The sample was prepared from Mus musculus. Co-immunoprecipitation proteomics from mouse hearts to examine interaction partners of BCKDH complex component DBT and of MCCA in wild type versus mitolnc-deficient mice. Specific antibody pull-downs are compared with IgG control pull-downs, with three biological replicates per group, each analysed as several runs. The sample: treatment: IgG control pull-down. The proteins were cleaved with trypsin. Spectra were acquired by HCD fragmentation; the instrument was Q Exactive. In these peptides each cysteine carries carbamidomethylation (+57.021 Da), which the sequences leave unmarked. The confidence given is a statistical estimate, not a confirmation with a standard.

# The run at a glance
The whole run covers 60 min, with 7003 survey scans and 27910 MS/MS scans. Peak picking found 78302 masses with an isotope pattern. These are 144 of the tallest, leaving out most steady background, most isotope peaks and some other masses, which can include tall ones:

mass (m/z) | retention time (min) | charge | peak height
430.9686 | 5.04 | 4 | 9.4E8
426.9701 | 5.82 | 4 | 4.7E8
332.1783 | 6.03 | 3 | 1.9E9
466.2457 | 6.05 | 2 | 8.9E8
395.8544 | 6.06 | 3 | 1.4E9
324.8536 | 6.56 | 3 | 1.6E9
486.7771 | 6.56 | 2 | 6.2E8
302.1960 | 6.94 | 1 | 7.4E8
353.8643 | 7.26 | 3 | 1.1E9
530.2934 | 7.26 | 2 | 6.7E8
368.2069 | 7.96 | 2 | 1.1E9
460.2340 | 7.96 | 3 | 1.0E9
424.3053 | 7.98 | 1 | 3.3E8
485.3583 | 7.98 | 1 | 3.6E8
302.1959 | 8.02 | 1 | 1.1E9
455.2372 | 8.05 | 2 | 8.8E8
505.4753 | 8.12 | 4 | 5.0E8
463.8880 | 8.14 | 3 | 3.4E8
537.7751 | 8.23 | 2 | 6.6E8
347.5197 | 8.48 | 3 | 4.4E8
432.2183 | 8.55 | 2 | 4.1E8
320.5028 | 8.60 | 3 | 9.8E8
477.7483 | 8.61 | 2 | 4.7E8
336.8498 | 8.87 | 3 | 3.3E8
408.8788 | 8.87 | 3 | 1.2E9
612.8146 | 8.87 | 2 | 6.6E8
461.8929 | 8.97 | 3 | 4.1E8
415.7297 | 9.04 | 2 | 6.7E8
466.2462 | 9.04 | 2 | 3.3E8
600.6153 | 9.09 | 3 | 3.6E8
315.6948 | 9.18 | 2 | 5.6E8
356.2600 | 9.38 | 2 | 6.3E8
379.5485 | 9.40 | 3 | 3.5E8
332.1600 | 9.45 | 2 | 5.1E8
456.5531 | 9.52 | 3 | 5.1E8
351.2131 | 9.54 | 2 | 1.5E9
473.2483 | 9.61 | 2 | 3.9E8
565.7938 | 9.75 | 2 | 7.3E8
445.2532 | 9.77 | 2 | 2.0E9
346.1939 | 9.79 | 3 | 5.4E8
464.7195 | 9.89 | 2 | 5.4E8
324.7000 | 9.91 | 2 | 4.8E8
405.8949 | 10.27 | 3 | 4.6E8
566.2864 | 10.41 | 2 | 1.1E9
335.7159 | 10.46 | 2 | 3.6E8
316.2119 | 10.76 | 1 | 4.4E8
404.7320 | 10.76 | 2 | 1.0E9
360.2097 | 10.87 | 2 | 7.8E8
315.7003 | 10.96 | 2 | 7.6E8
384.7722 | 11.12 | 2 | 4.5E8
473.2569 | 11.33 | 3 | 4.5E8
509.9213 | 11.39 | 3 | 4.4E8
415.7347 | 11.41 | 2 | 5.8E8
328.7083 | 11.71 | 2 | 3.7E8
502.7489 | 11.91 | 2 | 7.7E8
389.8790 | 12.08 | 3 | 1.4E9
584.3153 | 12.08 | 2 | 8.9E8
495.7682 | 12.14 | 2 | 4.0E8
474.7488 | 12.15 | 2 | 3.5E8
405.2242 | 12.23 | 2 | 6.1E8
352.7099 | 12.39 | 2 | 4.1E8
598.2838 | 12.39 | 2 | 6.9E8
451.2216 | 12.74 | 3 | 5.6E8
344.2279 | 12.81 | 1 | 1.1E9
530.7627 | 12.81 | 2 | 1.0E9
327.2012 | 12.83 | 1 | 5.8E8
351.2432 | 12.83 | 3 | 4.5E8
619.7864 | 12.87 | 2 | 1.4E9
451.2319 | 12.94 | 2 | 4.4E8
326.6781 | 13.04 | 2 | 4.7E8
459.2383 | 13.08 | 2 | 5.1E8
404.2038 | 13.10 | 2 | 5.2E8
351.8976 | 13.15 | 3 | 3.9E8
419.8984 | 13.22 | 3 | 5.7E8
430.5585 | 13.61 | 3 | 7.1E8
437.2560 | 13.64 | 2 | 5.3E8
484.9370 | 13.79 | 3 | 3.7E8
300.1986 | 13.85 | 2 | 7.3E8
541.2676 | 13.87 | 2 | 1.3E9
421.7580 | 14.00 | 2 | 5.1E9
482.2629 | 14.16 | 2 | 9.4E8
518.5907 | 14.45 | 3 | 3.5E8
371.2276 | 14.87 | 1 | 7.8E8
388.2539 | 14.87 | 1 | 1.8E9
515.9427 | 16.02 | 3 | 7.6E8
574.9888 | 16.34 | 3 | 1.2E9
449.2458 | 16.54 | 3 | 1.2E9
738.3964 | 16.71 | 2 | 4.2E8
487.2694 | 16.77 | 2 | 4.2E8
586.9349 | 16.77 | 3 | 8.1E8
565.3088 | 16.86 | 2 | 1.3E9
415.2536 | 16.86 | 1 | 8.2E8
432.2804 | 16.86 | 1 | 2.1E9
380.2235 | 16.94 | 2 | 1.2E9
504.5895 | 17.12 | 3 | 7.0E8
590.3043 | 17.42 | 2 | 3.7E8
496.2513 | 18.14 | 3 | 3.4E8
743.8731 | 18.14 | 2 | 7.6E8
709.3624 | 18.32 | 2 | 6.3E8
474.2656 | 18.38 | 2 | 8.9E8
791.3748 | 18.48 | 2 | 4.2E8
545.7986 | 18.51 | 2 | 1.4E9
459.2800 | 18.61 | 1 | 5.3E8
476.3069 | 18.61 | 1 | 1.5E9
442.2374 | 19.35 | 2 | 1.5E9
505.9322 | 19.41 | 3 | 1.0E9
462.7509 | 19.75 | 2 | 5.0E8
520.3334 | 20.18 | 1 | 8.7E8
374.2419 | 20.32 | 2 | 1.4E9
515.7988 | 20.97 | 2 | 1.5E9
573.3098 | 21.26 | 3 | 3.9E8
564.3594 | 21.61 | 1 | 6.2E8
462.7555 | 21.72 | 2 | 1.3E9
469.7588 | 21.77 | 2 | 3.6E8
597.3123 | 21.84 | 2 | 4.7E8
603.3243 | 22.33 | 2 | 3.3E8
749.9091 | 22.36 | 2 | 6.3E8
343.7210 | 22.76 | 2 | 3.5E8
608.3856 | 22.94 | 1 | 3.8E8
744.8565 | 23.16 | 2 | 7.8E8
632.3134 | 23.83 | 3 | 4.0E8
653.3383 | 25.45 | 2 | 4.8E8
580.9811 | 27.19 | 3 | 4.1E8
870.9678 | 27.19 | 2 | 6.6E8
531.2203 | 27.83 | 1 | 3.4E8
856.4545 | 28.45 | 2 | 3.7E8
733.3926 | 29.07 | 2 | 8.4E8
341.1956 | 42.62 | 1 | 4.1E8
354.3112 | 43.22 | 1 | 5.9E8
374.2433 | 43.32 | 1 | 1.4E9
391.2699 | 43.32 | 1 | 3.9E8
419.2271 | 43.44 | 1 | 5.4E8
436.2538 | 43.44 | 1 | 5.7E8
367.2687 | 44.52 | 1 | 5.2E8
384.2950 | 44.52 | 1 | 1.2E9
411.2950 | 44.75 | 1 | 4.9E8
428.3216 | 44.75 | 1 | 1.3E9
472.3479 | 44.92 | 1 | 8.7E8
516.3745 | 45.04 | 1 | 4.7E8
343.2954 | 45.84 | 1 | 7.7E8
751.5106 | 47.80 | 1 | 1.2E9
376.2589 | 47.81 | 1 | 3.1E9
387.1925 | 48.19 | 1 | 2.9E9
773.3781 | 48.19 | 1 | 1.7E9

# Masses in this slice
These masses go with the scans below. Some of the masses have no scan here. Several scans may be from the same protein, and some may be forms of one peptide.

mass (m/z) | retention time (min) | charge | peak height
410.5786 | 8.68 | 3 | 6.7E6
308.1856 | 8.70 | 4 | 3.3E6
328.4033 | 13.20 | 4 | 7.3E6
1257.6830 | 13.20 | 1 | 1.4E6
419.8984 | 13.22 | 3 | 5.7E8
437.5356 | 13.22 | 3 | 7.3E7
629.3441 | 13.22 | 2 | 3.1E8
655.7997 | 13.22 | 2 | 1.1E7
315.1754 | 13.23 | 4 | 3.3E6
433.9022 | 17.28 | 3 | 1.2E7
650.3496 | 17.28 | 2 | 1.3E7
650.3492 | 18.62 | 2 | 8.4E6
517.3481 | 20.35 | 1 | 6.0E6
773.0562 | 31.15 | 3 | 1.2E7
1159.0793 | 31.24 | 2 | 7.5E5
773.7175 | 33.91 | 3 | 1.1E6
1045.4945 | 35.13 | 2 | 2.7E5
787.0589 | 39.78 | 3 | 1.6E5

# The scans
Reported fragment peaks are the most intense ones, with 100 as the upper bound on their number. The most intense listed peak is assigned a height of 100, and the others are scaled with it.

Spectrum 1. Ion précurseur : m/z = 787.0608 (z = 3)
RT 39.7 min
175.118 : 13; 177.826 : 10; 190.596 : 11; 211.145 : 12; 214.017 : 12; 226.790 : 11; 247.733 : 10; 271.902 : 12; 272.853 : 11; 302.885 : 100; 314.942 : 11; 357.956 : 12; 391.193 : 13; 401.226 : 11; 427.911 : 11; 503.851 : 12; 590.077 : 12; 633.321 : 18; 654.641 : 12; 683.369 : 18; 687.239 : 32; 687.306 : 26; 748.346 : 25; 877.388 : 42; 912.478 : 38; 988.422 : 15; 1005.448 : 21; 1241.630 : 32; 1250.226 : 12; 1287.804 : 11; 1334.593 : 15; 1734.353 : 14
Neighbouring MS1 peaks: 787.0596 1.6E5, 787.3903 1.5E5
Interpretation: [Acetyl]-IRELETQISELQEDLESER - 0.80 or something else - 0.20
Protein: Myosin-9 (Myh9, Q8VDD5), if the peptide is right
Fragment ions:
| m/z | ion |
|---|---|
| 175.118 | y1 |
| 391.193 | y3 |
| 633.321 | y5 |
| 683.369 | b5 |
| 748.346 | y6 |
| 877.388 | y7 |
| 912.478 | b7 |
| 988.422 | y8-NH3 |
| 1005.448 | y8 |
| 1241.630 | b10 |
| 1334.593 | y11 |

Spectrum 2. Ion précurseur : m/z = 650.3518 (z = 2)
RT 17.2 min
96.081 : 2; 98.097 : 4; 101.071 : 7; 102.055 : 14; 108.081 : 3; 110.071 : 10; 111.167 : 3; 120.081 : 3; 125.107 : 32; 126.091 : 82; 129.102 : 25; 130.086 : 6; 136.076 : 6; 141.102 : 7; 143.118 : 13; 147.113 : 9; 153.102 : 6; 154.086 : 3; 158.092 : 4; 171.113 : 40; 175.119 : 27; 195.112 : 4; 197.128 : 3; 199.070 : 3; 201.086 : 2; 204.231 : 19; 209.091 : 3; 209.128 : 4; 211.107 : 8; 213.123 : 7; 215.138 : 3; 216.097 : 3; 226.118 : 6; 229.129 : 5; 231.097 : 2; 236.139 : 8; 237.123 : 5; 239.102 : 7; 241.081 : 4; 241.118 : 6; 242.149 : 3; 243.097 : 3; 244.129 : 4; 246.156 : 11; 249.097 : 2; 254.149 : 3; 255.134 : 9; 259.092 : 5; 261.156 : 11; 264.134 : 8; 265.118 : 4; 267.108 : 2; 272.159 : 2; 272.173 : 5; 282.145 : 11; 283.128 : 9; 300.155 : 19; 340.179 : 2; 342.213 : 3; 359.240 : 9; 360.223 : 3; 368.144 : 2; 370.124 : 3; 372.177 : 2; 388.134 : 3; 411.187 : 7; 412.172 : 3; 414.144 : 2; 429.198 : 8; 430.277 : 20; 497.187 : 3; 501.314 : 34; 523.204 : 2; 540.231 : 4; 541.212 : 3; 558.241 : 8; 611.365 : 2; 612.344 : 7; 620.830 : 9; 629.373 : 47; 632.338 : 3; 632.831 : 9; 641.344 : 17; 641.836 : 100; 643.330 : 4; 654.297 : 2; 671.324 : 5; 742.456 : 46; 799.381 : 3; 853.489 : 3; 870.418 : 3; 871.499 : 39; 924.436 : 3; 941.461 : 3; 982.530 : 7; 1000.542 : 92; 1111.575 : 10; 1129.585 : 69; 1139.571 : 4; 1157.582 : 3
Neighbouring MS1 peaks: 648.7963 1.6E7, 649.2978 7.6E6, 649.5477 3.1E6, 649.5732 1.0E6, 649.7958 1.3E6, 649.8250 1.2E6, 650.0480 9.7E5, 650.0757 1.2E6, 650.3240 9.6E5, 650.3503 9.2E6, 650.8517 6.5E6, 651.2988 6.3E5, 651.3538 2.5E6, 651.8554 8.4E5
Interpretation: [Acetyl]-KEEELQAALAR - 0.98
Protein: Myosin-9 (Myh9, Q8VDD5) (or a close relative)
Fragment ions:
| m/z | ion |
|---|---|
| 101.071 | immonium Q |
| 102.055 | immonium E |
| 143.118 | a1 |
| 158.092 | y1-NH3 |
| 171.113 | b1 |
| 175.119 | y1 |
| 229.129 | y2-NH3 |
| 231.097 | EE-CO internal |
| 241.081 | EE-H2O internal |
| 242.149 | LQ internal |
| 246.156 | y2 |
| 259.092 | EE internal |
| 272.159 | a2 |
| 282.145 | b2-H2O |
| 283.128 | b2-NH3 |
| 300.155 | b2 |
| 342.213 | y3-NH3 |
| 359.240 | y3 |
| 370.124 | EEE-H2O internal |
| 372.177 | EEL internal |
| 388.134 | EEE internal |
| 411.187 | b3-H2O |
| 412.172 | b3-NH3 |
| 429.198 | b3 |
| 430.277 | y4 |
| 501.314 | y5 |
| 540.231 | b4-H2O |
| 541.212 | b4-NH3 |
| 558.241 | b4 |
| 612.344 | y6-NH3 |
| 629.373 | y6 |
| 641.344 | precursor-H2O 2+ |
| 641.836 | precursor-NH3 2+ |
| 643.330 | a5 |
| 654.297 | b5-NH3 |
| 671.324 | b5 |
| 742.456 | y7 |
| 799.381 | b6 |
| 853.489 | y8-H2O |
| 870.418 | b7 |
| 871.499 | y8 |
| 924.436 | b8-NH3 |
| 941.461 | b8 |
| 982.530 | y9-H2O |
| 1000.542 | y9 |
| 1111.575 | y10-H2O |
| 1129.585 | y10 |

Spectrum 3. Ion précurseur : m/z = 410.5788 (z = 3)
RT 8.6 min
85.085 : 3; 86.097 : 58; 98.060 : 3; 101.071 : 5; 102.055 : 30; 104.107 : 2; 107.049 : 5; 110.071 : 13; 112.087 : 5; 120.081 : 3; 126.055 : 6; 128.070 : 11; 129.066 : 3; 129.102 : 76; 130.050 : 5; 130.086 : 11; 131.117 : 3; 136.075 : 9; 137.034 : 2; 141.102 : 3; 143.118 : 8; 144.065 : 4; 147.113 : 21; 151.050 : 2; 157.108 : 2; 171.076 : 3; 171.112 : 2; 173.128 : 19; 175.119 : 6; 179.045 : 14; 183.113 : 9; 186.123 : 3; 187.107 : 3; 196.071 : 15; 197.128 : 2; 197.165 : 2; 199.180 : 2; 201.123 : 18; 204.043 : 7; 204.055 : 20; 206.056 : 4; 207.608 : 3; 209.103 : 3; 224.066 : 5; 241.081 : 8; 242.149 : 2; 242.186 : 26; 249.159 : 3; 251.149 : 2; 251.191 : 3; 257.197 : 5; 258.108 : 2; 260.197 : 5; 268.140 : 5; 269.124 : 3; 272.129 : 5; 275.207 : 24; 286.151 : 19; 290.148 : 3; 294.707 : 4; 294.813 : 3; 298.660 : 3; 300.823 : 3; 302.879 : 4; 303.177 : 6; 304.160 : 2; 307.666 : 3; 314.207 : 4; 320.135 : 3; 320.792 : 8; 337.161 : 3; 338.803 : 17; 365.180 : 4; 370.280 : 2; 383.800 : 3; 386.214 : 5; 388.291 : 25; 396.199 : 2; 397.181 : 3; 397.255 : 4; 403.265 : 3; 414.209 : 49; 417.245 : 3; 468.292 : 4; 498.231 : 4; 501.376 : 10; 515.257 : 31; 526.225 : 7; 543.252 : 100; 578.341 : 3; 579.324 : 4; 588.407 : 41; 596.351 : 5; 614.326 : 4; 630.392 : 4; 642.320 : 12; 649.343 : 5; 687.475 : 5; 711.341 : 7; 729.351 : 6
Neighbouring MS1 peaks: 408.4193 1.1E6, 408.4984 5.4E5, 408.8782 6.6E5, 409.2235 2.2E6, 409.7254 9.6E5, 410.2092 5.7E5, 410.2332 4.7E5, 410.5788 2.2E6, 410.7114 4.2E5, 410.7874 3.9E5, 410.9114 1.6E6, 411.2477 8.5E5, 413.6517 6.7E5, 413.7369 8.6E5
Interpretation: REQEVSILKK - 0.99
Protein: Myosin-9 (Myh9, Q8VDD5)
Fragment ions:
| m/z | ion |
|---|---|
| 86.097 | immonium L/I |
| 101.071 | immonium Q |
| 102.055 | immonium E |
| 112.087 | immonium R-NH3 |
| 129.102 | y1-H2O |
| 130.086 | y1-NH3 |
| 147.113 | y1 |
| 173.128 | SI-CO internal |
| 183.113 | SI-H2O internal |
| 187.107 | VS internal |
| 201.123 | SI internal |
| 207.608 | b3 2+ |
| 242.186 | LK internal |
| 251.191 | y4 2+ |
| 257.197 | y2-H2O |
| 258.108 | EQ internal |
| 268.140 | b2-H2O |
| 269.124 | b2-NH3 |
| 272.129 | b4 2+ |
| 275.207 | y2 |
| 286.151 | b2 |
| 294.707 | y5 2+ |
| 314.207 | SIL internal |
| 365.180 | b6 2+ |
| 370.280 | y3-H2O |
| 386.214 | a3 |
| 388.291 | y3 |
| 396.199 | b3-H2O |
| 397.181 | b3-NH3 |
| 414.209 | b3 |
| 501.376 | y4 |
| 515.257 | a4 |
| 526.225 | b4-NH3 |
| 543.252 | b4 |
| 588.407 | y5 |
| 614.326 | a5 |
| 642.320 | b5 |
| 687.475 | y6 |
| 711.341 | b6-H2O |
| 729.351 | b6 |

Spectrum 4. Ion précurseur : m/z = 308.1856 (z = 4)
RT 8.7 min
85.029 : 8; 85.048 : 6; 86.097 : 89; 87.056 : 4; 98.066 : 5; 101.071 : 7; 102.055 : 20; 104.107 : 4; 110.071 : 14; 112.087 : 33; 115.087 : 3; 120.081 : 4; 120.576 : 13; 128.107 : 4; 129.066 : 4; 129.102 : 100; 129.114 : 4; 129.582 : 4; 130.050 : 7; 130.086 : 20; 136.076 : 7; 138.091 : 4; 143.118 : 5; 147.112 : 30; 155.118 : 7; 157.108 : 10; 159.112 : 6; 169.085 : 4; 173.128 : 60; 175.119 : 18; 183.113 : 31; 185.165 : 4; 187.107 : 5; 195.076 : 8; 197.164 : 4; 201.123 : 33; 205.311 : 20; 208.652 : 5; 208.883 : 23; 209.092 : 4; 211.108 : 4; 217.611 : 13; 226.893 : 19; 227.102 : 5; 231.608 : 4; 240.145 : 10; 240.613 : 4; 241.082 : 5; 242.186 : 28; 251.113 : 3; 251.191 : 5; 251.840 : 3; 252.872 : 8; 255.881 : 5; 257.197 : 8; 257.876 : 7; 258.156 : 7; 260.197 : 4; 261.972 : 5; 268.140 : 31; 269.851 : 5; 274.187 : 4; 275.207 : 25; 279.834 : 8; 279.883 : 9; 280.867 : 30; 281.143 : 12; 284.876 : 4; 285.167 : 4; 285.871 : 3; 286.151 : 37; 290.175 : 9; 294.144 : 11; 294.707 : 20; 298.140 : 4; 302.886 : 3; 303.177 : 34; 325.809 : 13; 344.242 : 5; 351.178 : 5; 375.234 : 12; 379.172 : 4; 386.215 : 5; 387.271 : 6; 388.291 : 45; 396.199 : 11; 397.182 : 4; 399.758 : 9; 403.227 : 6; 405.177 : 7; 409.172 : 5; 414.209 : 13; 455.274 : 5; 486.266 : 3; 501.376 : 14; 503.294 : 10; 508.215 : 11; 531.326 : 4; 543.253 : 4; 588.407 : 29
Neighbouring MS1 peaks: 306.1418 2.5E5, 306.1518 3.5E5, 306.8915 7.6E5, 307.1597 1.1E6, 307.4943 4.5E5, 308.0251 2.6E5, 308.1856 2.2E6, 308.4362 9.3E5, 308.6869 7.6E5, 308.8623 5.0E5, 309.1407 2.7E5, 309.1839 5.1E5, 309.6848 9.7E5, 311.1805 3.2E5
Same neutral mass as scan 3, at another charge and at about the same time. The peaks in common include that scan's b4, y1, y2, y3, y4, y4 2+, y5 and y5 2+.
Interpretation: REQEVSILKK - 0.98
Protein: Myosin-9 (Myh9, Q8VDD5)
Fragment ions:
| m/z | ion |
|---|---|
| 86.097 | immonium L/I |
| 101.071 | immonium Q |
| 102.055 | immonium E |
| 112.087 | immonium R-NH3 |
| 129.102 | y1-H2O |
| 129.114 | a1 |
| 130.086 | y1-NH3 |
| 147.112 | y1 |
| 251.191 | y4 2+ |
| 257.197 | y2-H2O |
| 258.156 | a2 |
| 268.140 | b2-H2O |
| 275.207 | y2 |
| 286.151 | b2 |
| 294.707 | y5 2+ |
| 344.242 | y6 2+ |
| 386.215 | a3 |
| 388.291 | y3 |
| 396.199 | b3-H2O |
| 397.182 | b3-NH3 |
| 399.758 | y7-H2O 2+ |
| 414.209 | b3 |
| 501.376 | y4 |
| 543.253 | b4 |
| 588.407 | y5 |

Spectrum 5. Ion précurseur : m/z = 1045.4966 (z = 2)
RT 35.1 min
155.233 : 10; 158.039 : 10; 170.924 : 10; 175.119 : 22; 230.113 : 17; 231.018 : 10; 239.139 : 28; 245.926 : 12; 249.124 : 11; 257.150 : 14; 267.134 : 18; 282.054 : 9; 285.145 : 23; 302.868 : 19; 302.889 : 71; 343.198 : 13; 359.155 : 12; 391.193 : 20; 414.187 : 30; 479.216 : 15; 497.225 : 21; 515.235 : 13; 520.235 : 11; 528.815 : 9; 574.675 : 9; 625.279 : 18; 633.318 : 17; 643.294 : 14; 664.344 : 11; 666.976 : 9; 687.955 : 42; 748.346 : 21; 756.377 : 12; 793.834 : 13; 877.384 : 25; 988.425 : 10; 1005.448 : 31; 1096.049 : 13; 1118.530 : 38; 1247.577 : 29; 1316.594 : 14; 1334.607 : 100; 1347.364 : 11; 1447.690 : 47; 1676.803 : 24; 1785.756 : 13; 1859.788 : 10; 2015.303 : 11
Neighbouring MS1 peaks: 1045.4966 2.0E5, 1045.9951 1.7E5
Interpretation: [Acetyl]-ELETQISELQEDLESER - 0.85 or something else - 0.15
Protein: Myosin-9 (Myh9, Q8VDD5)
Fragment ions:
| m/z | ion |
|---|---|
| 175.119 | y1 |
| 230.113 | TQ internal |
| 257.150 | a2 |
| 267.134 | b2-H2O |
| 285.145 | b2 |
| 343.198 | TQI internal |
| 359.155 | ETQ internal |
| 391.193 | y3 |
| 414.187 | b3 |
| 497.225 | b4-H2O |
| 515.235 | b4 |
| 520.235 | y4 |
| 625.279 | b5-H2O |
| 633.318 | y5 |
| 643.294 | b5 |
| 748.346 | y6 |
| 756.377 | b6 |
| 877.384 | y7 |
| 988.425 | y8-NH3 |
| 1005.448 | y8 |
| 1118.530 | y9 |
| 1247.577 | y10 |
| 1316.594 | y11-H2O |
| 1334.607 | y11 |
| 1447.690 | y12 |
| 1676.803 | y14 |

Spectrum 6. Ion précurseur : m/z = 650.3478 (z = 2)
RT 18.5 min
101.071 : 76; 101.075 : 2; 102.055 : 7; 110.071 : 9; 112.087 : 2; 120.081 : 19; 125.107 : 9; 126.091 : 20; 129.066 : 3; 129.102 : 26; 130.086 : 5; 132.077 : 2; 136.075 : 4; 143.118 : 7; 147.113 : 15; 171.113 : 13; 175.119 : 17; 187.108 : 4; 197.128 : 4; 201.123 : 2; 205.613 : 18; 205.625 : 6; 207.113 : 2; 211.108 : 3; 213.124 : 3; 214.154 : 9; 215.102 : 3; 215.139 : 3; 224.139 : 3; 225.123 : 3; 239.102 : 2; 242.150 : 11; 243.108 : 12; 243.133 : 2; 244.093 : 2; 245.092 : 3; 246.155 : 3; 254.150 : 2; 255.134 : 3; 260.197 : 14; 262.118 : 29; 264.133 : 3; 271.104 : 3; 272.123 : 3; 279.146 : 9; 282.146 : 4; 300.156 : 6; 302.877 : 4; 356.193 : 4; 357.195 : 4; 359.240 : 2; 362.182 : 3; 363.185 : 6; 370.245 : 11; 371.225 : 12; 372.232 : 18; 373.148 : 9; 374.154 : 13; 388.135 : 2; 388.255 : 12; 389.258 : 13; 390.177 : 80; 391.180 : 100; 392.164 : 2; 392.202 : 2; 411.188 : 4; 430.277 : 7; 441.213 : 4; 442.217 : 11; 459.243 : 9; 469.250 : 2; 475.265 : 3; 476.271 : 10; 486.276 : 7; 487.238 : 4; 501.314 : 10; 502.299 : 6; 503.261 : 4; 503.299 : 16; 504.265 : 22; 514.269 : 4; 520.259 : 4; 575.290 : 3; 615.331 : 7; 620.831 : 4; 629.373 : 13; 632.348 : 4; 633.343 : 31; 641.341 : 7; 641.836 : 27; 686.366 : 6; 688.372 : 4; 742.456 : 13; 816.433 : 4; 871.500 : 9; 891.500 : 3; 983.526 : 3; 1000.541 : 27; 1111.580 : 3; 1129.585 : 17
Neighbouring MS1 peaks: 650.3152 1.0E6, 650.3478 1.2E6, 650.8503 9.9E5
The same precursor as scan 2. A modification may sit on another residue here, which would move the fragments between the two sites. Recurring here: scan 2's y3, y4, y5, y6, y7, y8, y9 and y10.
Interpretation: K[Acetyl]EEELQAALAR - 0.60 or [Acetyl]-KEEELQAALAR - 0.40
These differ only in where the modification sits.
Protein: Myosin-9 (Myh9, Q8VDD5) (or a close relative)
Fragment ions (top candidate):
| m/z | ion |
|---|---|
| 101.071 | immonium Q |
| 102.055 | immonium E |
| 112.087 | immonium R-NH3 |
| 126.091 | immonium K(ac)-NH3 |
| 143.118 | a1 |
| 175.119 | y1 |
| 246.155 | y2 |
| 282.146 | b2-H2O |
| 300.156 | b2 |
| 359.240 | y3 |
| 411.188 | b3-H2O |
| 430.277 | y4 |
| 501.314 | y5 |
| 629.373 | y6 |
| 641.341 | precursor-H2O 2+ |
| 641.836 | precursor-NH3 2+ |
| 742.456 | y7 |
| 871.500 | y8 |
| 1000.541 | y9 |
| 1111.580 | y10-H2O |
| 1129.585 | y10 |

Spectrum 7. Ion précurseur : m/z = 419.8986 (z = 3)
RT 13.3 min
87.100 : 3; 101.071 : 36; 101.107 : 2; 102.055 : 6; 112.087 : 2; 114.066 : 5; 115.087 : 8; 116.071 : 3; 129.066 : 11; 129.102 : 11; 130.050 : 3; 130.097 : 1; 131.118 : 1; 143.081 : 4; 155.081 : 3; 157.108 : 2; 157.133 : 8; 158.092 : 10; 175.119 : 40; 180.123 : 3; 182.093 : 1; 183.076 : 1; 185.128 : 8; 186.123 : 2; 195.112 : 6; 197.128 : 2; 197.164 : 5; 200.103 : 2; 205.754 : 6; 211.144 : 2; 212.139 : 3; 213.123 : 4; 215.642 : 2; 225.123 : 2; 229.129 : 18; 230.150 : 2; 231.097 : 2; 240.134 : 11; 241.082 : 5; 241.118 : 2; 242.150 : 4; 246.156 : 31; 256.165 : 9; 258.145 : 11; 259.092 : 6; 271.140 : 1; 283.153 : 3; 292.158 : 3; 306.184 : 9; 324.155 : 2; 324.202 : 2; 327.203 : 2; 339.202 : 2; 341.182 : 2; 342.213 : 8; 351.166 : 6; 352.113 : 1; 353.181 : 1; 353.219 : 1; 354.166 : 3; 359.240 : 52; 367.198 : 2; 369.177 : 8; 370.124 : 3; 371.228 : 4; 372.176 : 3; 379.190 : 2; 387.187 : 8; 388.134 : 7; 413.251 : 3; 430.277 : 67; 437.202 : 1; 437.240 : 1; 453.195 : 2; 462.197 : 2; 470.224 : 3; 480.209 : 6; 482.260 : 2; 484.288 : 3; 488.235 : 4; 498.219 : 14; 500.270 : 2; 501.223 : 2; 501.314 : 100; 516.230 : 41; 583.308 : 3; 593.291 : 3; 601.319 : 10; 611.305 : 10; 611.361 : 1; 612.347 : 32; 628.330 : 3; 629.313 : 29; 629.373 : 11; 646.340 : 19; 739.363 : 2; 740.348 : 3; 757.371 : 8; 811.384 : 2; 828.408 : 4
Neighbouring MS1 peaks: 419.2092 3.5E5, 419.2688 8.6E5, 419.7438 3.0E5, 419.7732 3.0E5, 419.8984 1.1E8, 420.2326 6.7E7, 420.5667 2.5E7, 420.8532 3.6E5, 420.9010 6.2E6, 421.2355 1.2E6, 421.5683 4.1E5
Relative to scan 2, the neutral mass is about 42.02 Da lighter. Recurring here: scan 2's y1, y2, y3, y4, y5 and y6. Shifted by that mass: scan 2's b2 to 258.145, b3 to 387.187, b4 to 516.230, b5 to 629.313, b6 to 757.371.
Interpretation: KEEELQAALAR - 0.99
Protein: Myosin-9 (Myh9, Q8VDD5) (or a close relative)
Fragment ions:
| m/z | ion |
|---|---|
| 101.071 | immonium Q |
| 101.107 | a1 |
| 102.055 | immonium E |
| 112.087 | immonium R-NH3 |
| 115.087 | AA-CO internal |
| 143.081 | AA internal |
| 157.108 | y1-H2O |
| 157.133 | AL-CO internal |
| 158.092 | y1-NH3 |
| 175.119 | y1 |
| 180.123 | y3 2+ |
| 185.128 | AL internal |
| 200.103 | QA internal |
| 215.642 | y4 2+ |
| 229.129 | y2-NH3 |
| 230.150 | a2 |
| 231.097 | EE-CO internal |
| 240.134 | b2-H2O |
| 241.082 | EE-H2O internal |
| 241.118 | b2-NH3 |
| 242.150 | LQ internal |
| 246.156 | y2 |
| 256.165 | AAL internal |
| 258.145 | b2 |
| 259.092 | EE internal |
| 271.140 | QAA internal |
| 327.203 | AALA internal |
| 342.213 | y3-NH3 |
| 354.166 | EEL-H2O internal |
| 359.240 | y3 |
| 369.177 | b3-H2O |
| 370.124 | EEE-H2O internal |
| 372.176 | EEL internal |
| 379.190 | b6 2+ |
| 387.187 | b3 |
| 388.134 | EEE internal |
| 413.251 | y4-NH3 |
| 430.277 | y4 |
| 484.288 | y5-NH3 |
| 488.235 | a4 |
| 498.219 | b4-H2O |
| 501.314 | y5 |
| 516.230 | b4 |
| 601.319 | a5 |
| 611.305 | b5-H2O |
| 612.347 | y6-NH3 |
| 629.313 | b5 |
| 629.373 | y6 |
| 739.363 | b6-H2O |
| 740.348 | b6-NH3 |
| 757.371 | b6 |
| 811.384 | b7-NH3 |
| 828.408 | b7 |

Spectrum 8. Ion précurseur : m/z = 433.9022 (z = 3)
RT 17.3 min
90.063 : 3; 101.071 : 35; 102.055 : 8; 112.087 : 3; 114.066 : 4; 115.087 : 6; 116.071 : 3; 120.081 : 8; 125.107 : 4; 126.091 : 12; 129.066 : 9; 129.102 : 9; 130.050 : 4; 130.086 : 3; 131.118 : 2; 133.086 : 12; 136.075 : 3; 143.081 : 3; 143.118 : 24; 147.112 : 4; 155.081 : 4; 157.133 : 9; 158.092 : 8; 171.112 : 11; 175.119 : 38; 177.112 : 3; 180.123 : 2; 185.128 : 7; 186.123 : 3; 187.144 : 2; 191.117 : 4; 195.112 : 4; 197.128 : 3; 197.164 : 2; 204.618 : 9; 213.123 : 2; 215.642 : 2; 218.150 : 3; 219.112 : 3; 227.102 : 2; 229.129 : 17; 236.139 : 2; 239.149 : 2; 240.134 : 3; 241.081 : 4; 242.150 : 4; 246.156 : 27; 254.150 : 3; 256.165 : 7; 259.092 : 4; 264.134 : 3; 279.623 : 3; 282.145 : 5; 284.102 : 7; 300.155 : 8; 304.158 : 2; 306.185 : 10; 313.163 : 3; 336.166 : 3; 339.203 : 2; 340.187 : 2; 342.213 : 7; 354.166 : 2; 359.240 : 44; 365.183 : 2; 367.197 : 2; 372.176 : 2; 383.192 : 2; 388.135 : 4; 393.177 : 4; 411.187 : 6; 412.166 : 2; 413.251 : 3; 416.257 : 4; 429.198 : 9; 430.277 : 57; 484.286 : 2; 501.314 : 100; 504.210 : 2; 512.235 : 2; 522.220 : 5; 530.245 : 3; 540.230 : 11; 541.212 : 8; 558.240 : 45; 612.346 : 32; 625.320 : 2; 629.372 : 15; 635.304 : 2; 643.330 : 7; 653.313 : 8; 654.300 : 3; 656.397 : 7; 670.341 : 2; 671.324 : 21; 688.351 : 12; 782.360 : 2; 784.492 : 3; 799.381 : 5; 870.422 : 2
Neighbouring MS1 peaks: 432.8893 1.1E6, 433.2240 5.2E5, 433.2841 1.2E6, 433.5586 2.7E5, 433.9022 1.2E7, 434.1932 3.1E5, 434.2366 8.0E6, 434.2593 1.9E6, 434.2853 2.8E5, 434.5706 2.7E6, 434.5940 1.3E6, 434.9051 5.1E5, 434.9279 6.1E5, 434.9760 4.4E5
The same neutral mass as scan 2, at another charge and at about the same time. Shared peaks include that scan's b6, b7, y1, y2, y3, y4, y5 and y6.
Interpretation: [Acetyl]-KEEELQAALAR - 0.98
Protein: Myosin-9 (Myh9, Q8VDD5) (or a close relative)
Fragment ions:
| m/z | ion |
|---|---|
| 101.071 | immonium Q |
| 102.055 | immonium E |
| 112.087 | immonium R-NH3 |
| 115.087 | AA-CO internal |
| 143.081 | AA internal |
| 143.118 | a1 |
| 157.133 | AL-CO internal |
| 158.092 | y1-NH3 |
| 171.112 | b1 |
| 175.119 | y1 |
| 180.123 | y3 2+ |
| 185.128 | AL internal |
| 215.642 | y4 2+ |
| 229.129 | y2-NH3 |
| 241.081 | EE-H2O internal |
| 242.150 | LQ internal |
| 246.156 | y2 |
| 256.165 | AAL internal |
| 259.092 | EE internal |
| 279.623 | b4 2+ |
| 282.145 | b2-H2O |
| 300.155 | b2 |
| 336.166 | b5 2+ |
| 342.213 | y3-NH3 |
| 354.166 | EEL-H2O internal |
| 359.240 | y3 |
| 372.176 | EEL internal |
| 388.135 | EEE internal |
| 411.187 | b3-H2O |
| 412.166 | b3-NH3 |
| 413.251 | y4-NH3 |
| 429.198 | b3 |
| 430.277 | y4 |
| 484.286 | y5-NH3 |
| 501.314 | y5 |
| 530.245 | a4 |
| 540.230 | b4-H2O |
| 541.212 | b4-NH3 |
| 558.240 | b4 |
| 612.346 | y6-NH3 |
| 629.372 | y6 |
| 643.330 | a5 |
| 653.313 | b5-H2O |
| 654.300 | b5-NH3 |
| 671.324 | b5 |
| 782.360 | b6-NH3 |
| 799.381 | b6 |
| 870.422 | b7 |

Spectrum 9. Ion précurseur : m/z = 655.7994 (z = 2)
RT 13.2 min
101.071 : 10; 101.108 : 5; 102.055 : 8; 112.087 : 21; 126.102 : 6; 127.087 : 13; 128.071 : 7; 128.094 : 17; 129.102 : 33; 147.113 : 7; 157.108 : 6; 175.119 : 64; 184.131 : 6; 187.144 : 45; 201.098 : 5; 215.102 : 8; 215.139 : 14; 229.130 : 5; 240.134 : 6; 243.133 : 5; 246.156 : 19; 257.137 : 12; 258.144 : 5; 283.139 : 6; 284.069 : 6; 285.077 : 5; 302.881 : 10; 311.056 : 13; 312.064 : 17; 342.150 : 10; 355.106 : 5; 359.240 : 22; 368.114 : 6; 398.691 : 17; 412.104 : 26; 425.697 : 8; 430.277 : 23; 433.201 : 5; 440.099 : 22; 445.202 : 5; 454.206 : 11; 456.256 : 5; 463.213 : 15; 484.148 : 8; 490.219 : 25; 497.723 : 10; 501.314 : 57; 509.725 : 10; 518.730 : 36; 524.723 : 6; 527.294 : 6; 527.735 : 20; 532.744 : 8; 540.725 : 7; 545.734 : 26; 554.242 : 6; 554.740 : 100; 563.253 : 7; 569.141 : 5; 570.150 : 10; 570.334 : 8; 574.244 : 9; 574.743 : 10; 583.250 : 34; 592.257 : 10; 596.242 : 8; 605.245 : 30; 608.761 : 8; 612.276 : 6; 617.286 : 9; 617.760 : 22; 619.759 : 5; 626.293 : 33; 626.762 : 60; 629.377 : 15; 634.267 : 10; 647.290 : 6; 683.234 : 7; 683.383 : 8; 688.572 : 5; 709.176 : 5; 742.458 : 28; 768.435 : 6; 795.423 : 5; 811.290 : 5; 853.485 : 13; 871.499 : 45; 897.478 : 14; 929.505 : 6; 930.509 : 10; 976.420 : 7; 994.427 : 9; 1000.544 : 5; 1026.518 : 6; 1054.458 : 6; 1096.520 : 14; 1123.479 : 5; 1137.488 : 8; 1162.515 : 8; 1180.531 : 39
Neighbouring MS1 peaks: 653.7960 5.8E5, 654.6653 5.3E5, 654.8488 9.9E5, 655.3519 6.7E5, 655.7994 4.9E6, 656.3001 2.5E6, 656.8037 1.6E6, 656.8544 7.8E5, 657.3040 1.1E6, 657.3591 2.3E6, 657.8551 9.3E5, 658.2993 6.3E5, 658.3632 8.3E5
Relative to scan 7, the neutral mass is about 52.91 Da heavier. Shared peaks include scan 7's y1, y2, y3, y4, y5 and y6. Shifted by that mass: that scan's b2 to 311.056, b3 to 440.099, b4 to 569.141.
Interpretation: KEEELQAALAR, carrying an iron(III) ion in place of three protons (+52.911 Da) at an undetermined site - 0.90
Protein: Myosin-9 (Myh9, Q8VDD5) (or a close relative)
Fragment ions:
| m/z | ion |
|---|---|
| 101.071 | immonium Q |
| 101.108 | a1 |
| 102.055 | immonium E |
| 112.087 | immonium R-NH3 |
| 157.108 | y1-H2O |
| 175.119 | y1 |
| 229.130 | y2-NH3 |
| 246.156 | y2 |
| 311.056 | b2 |
| 359.240 | y3 |
| 412.104 | a3 |
| 430.277 | y4 |
| 440.099 | b3 |
| 501.314 | y5 |
| 569.141 | b4 |
| 629.377 | y6 |
| 647.290 | precursor-NH3 2+ |
| 742.458 | y7 |
| 853.485 | y8-H2O |
| 871.499 | y8 |
| 1000.544 | y9 |

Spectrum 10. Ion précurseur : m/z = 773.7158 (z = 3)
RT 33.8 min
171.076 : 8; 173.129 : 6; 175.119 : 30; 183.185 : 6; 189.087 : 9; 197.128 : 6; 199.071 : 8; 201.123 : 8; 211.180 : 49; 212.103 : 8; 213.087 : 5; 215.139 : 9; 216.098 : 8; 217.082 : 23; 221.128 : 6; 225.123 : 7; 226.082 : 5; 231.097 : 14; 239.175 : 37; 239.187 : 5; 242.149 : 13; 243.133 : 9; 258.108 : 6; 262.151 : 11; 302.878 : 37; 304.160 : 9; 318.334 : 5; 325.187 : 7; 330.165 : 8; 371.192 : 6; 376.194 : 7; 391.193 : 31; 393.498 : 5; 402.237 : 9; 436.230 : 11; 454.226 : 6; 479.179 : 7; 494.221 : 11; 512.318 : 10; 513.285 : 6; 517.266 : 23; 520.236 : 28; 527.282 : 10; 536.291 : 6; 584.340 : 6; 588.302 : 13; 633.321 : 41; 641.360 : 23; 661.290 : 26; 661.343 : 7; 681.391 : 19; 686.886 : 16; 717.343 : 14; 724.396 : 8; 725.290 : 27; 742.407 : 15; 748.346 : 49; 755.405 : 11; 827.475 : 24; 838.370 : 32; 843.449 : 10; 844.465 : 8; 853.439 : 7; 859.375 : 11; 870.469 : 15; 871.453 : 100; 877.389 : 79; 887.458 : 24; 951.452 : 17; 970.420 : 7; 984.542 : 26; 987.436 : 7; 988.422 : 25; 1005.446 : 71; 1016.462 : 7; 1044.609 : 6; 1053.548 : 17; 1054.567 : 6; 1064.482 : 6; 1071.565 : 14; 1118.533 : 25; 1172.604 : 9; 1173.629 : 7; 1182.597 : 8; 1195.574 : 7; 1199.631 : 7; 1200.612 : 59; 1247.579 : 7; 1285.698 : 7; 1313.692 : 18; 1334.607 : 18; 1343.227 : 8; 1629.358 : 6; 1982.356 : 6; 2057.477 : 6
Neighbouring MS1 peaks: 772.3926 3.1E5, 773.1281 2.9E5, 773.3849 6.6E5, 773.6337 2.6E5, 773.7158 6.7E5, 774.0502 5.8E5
Interpretation: IRELETQ[Deamidated]ISELQEDLESER isolated at M+1 - 0.90
Protein: Myosin-9 (Myh9, Q8VDD5)
Fragment ions:
| m/z | ion |
|---|---|
| 173.129 | IS-CO internal |
| 175.119 | y1 |
| 189.087 | SE-CO internal |
| 199.071 | SE-H2O internal |
| 201.123 | IS internal |
| 213.087 | ET-H2O internal |
| 215.139 | EL-CO internal |
| 217.082 | SE internal |
| 225.123 | EL-H2O internal |
| 231.097 | ET internal |
| 242.149 | LQ internal |
| 243.133 | EL internal |
| 258.108 | QE internal |
| 304.160 | y2 |
| 330.165 | Q[Deamidated]IS internal |
| 371.192 | ELQ internal |
| 391.193 | y3 |
| 436.230 | b7 2+ |
| 494.221 | y8-H2O 2+ |
| 512.318 | b4 |
| 520.236 | y4 |
| 527.282 | b9-H2O 2+ |
| 536.291 | b9 2+ |
| 633.321 | y5 |
| 641.360 | b5 |
| 724.396 | b6-H2O |
| 742.407 | b6 |
| 748.346 | y6 |
| 853.439 | b7-H2O |
| 859.375 | y7-H2O |
| 871.453 | b7 |
| 877.389 | y7 |
| 951.452 | y16-H2O 2+ |
| 984.542 | b8 |
| 987.436 | y8-H2O |
| 988.422 | y8-NH3 |
| 1005.446 | y8 |
| 1016.462 | y17-NH3 2+ |
| 1053.548 | b9-H2O |
| 1071.565 | b9 |
| 1118.533 | y9 |
| 1182.597 | b10-H2O |
| 1200.612 | b10 |
| 1247.579 | y10 |
| 1285.698 | a11 |
| 1313.692 | b11 |
| 1334.607 | y11 |

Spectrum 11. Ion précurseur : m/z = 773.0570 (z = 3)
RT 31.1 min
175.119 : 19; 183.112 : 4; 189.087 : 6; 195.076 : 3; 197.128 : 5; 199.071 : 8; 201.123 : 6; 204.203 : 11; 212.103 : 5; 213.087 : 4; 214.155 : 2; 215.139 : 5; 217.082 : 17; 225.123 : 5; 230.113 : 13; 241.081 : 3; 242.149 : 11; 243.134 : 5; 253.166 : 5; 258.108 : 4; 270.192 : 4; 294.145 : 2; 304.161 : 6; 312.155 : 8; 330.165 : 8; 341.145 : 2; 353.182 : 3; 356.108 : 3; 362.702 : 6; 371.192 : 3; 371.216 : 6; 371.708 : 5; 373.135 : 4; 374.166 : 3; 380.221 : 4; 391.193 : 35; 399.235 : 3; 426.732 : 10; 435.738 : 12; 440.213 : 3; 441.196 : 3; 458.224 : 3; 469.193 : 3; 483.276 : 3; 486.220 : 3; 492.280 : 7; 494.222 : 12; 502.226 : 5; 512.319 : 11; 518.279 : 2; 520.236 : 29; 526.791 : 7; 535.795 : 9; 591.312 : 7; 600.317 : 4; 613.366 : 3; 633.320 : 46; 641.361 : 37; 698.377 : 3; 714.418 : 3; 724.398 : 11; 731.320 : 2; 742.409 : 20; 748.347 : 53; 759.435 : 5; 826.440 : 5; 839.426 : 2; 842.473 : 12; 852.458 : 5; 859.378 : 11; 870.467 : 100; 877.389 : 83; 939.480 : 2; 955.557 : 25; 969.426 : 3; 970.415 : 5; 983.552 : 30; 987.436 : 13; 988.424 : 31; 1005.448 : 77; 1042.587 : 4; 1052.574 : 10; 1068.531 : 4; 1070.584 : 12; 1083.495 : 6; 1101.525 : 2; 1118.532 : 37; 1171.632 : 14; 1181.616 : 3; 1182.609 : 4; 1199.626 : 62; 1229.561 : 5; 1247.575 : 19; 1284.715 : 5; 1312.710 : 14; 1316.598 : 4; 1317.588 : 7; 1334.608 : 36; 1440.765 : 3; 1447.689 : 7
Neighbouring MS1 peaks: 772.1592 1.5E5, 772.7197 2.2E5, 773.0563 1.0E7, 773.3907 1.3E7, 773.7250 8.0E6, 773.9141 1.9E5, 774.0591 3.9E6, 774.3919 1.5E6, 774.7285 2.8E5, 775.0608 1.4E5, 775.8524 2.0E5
Compared with scan 5, the neutral mass is about 227.17 Da heavier. Recurring here: that scan's y5, y6, y7, y8, y9, y10, y11 and y12. Moved by the same mass: scan 5's b2 to 512.319 (b4 here), b3 to 641.361 (b5 here), b4 to 742.409 (b6 here), b5 to 870.467 (b7 here), b6 to 983.552 (b8 here).
Interpretation: IRELETQISELQEDLESER - 0.99
Protein: Myosin-9 (Myh9, Q8VDD5)
Fragment ions:
| m/z | ion |
|---|---|
| 175.119 | y1 |
| 183.112 | IS-H2O internal |
| 189.087 | SE-CO internal |
| 199.071 | SE-H2O internal |
| 201.123 | IS internal |
| 212.103 | TQ-H2O internal |
| 214.155 | QI-CO internal |
| 215.139 | EL-CO internal |
| 217.082 | SE internal |
| 225.123 | EL-H2O internal |
| 230.113 | TQ internal |
| 242.149 | QI internal |
| 243.134 | EL internal |
| 253.166 | b2-NH3 |
| 258.108 | QE internal |
| 270.192 | b2 |
| 304.161 | y2 |
| 312.155 | ISE-H2O internal |
| 330.165 | ISE internal |
| 353.182 | ELQ-H2O internal |
| 362.702 | b6-H2O 2+ |
| 371.192 | ELQ internal |
| 371.708 | b6 2+ |
| 373.135 | QED internal |
| 374.166 | y3-NH3 |
| 391.193 | y3 |
| 399.235 | b3 |
| 426.732 | b7-H2O 2+ |
| 435.738 | b7 2+ |
| 458.224 | QISE internal |
| 483.276 | b8-H2O 2+ |
| 486.220 | LQED internal |
| 492.280 | b8 2+ |
| 494.222 | y8-H2O 2+ |
| 502.226 | y4-H2O |
| 512.319 | b4 |
| 520.236 | y4 |
| 526.791 | b9-H2O 2+ |
| 535.795 | b9 2+ |
| 591.312 | b10-H2O 2+ |
| 600.317 | b10 2+ |
| 613.366 | a5 |
| 633.320 | y5 |
| 641.361 | b5 |
| 714.418 | a6 |
| 724.398 | b6-H2O |
| 731.320 | y6-NH3 |
| 742.409 | b6 |
| 748.347 | y6 |
| 842.473 | a7 |
| 852.458 | b7-H2O |
| 859.378 | y7-H2O |
| 870.467 | b7 |
| 877.389 | y7 |
| 955.557 | a8 |
| 983.552 | b8 |
| 987.436 | y8-H2O |
| 988.424 | y8-NH3 |
| 1005.448 | y8 |
| 1042.587 | a9 |
| 1052.574 | b9-H2O |
| 1070.584 | b9 |
| 1118.532 | y9 |
| 1171.632 | a10 |
| 1181.616 | b10-H2O |
| 1182.609 | b10-NH3 |
| 1199.626 | b10 |
| 1229.561 | y10-H2O |
| 1247.575 | y10 |
| 1284.715 | a11 |
| 1312.710 | b11 |
| 1316.598 | y11-H2O |
| 1317.588 | y11-NH3 |
| 1334.608 | y11 |
| 1440.765 | b12 |
| 1447.689 | y12 |

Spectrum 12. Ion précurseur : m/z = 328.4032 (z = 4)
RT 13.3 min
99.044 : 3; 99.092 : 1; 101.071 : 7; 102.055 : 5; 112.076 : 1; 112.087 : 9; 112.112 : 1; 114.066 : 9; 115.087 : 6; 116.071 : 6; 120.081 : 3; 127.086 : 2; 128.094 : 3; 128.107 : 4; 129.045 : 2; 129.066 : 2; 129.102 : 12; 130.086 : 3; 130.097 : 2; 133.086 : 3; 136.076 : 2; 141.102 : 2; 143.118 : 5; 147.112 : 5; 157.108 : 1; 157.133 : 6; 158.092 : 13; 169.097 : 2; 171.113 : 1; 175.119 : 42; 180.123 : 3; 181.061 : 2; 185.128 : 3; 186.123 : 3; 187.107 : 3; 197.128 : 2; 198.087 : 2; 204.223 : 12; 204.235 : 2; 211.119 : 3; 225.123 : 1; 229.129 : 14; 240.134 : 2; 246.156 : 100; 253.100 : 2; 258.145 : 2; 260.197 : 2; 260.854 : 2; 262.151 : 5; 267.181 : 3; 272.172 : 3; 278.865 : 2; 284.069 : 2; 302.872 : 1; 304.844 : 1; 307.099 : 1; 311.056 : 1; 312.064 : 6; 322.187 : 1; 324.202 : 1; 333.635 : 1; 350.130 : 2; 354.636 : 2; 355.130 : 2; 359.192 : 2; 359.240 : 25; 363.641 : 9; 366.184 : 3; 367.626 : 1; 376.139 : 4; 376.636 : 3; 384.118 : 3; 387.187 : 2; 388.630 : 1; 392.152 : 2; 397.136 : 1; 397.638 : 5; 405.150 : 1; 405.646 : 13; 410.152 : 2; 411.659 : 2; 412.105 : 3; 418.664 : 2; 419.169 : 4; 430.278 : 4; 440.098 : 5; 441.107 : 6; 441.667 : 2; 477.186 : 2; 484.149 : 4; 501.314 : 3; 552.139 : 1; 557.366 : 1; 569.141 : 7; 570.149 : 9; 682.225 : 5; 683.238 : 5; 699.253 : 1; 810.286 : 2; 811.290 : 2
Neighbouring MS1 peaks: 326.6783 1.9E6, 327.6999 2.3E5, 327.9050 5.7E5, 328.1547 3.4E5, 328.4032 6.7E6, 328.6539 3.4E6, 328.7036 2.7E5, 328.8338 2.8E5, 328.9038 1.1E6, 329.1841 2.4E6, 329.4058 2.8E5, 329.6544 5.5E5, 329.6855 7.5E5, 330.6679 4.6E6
Same neutral mass as scan 9, in a different charge state and at about the same time. A modification may sit on another residue here, which would move the fragments between the two sites. Shared peaks include that scan's b3, b4, y1, y2, y3, y4 and y5.
Interpretation: KEEELQAALAR plus an iron(III) ion in place of three protons (+52.911 Da), site not determined - 0.90
Protein: Myosin-9 (Myh9, Q8VDD5) (or a close relative)
Fragment ions:
| m/z | ion |
|---|---|
| 101.071 | immonium Q |
| 102.055 | immonium E |
| 112.087 | immonium R-NH3 |
| 157.108 | y1-H2O |
| 157.133 | AL-CO internal |
| 158.092 | y1-NH3 |
| 175.119 | y1 |
| 180.123 | y3 2+ |
| 185.128 | AL internal |
| 229.129 | y2-NH3 |
| 240.134 | b2-H2O |
| 246.156 | y2 |
| 258.145 | b2 |
| 359.240 | y3 |
| 397.136 | b6-NH3 2+ |
| 405.646 | b6 2+ |
| 412.105 | a3 |
| 430.278 | y4 |
| 440.098 | b3 |
| 501.314 | y5 |
| 569.141 | b4 |
| 682.225 | b5 |
| 810.286 | b6 |

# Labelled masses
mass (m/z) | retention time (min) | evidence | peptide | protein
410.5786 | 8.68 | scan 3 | REQEVSILKK | Myh9
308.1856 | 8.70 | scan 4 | REQEVSILKK | Myh9
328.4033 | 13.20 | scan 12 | KEEELQAALAR and an iron(III) ion in place of three protons (+52.911 Da), position not fixed by the fragments | Myh9 (or a close relative)
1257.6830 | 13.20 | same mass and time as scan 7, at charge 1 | KEEELQAALAR | Myh9 (or a close relative)
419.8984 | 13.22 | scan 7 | KEEELQAALAR | Myh9 (or a close relative)
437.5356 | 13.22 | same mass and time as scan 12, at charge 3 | KEEELQAALAR and an iron(III) ion in place of three protons (+52.911 Da), position not fixed by the fragments | Myh9 (or a close relative)
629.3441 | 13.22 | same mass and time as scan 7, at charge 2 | KEEELQAALAR | Myh9 (or a close relative)
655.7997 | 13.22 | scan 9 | KEEELQAALAR with an iron(III) ion in place of three protons (+52.911 Da) (unlocalised) | Myh9 (or a close relative)
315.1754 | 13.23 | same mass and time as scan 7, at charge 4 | KEEELQAALAR | Myh9 (or a close relative)
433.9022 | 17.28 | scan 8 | [Acetyl]-KEEELQAALAR | Myh9 (or a close relative)
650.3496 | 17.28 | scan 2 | [Acetyl]-KEEELQAALAR | Myh9 (or a close relative)
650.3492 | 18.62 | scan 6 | K[Acetyl]EEELQAALAR (site uncertain) | Myh9 (or a close relative)
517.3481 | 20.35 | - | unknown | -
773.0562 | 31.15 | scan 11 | IRELETQISELQEDLESER | Myh9
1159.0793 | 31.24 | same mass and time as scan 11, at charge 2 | IRELETQISELQEDLESER | Myh9
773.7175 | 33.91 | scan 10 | IRELETQ[Deamidated]ISELQEDLESER isolated at M+1 | Myh9
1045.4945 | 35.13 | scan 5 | [Acetyl]-ELETQISELQEDLESER | Myh9
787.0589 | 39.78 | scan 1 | [Acetyl]-IRELETQISELQEDLESER (uncertain) | Myh9, if the peptide is right

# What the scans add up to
- Scans 2, 3, 4, 5, 6, 7, 8, 9, 10, 11 and 12: 4 peptides of Myosin-9 (Myh9, Q8VDD5). These scans cover residues 1081-1091, 1106-1124 and 1165-1174 of its 1960 residues. 1 of the peptides could also come from a close relative. Scan 1 may belong here too.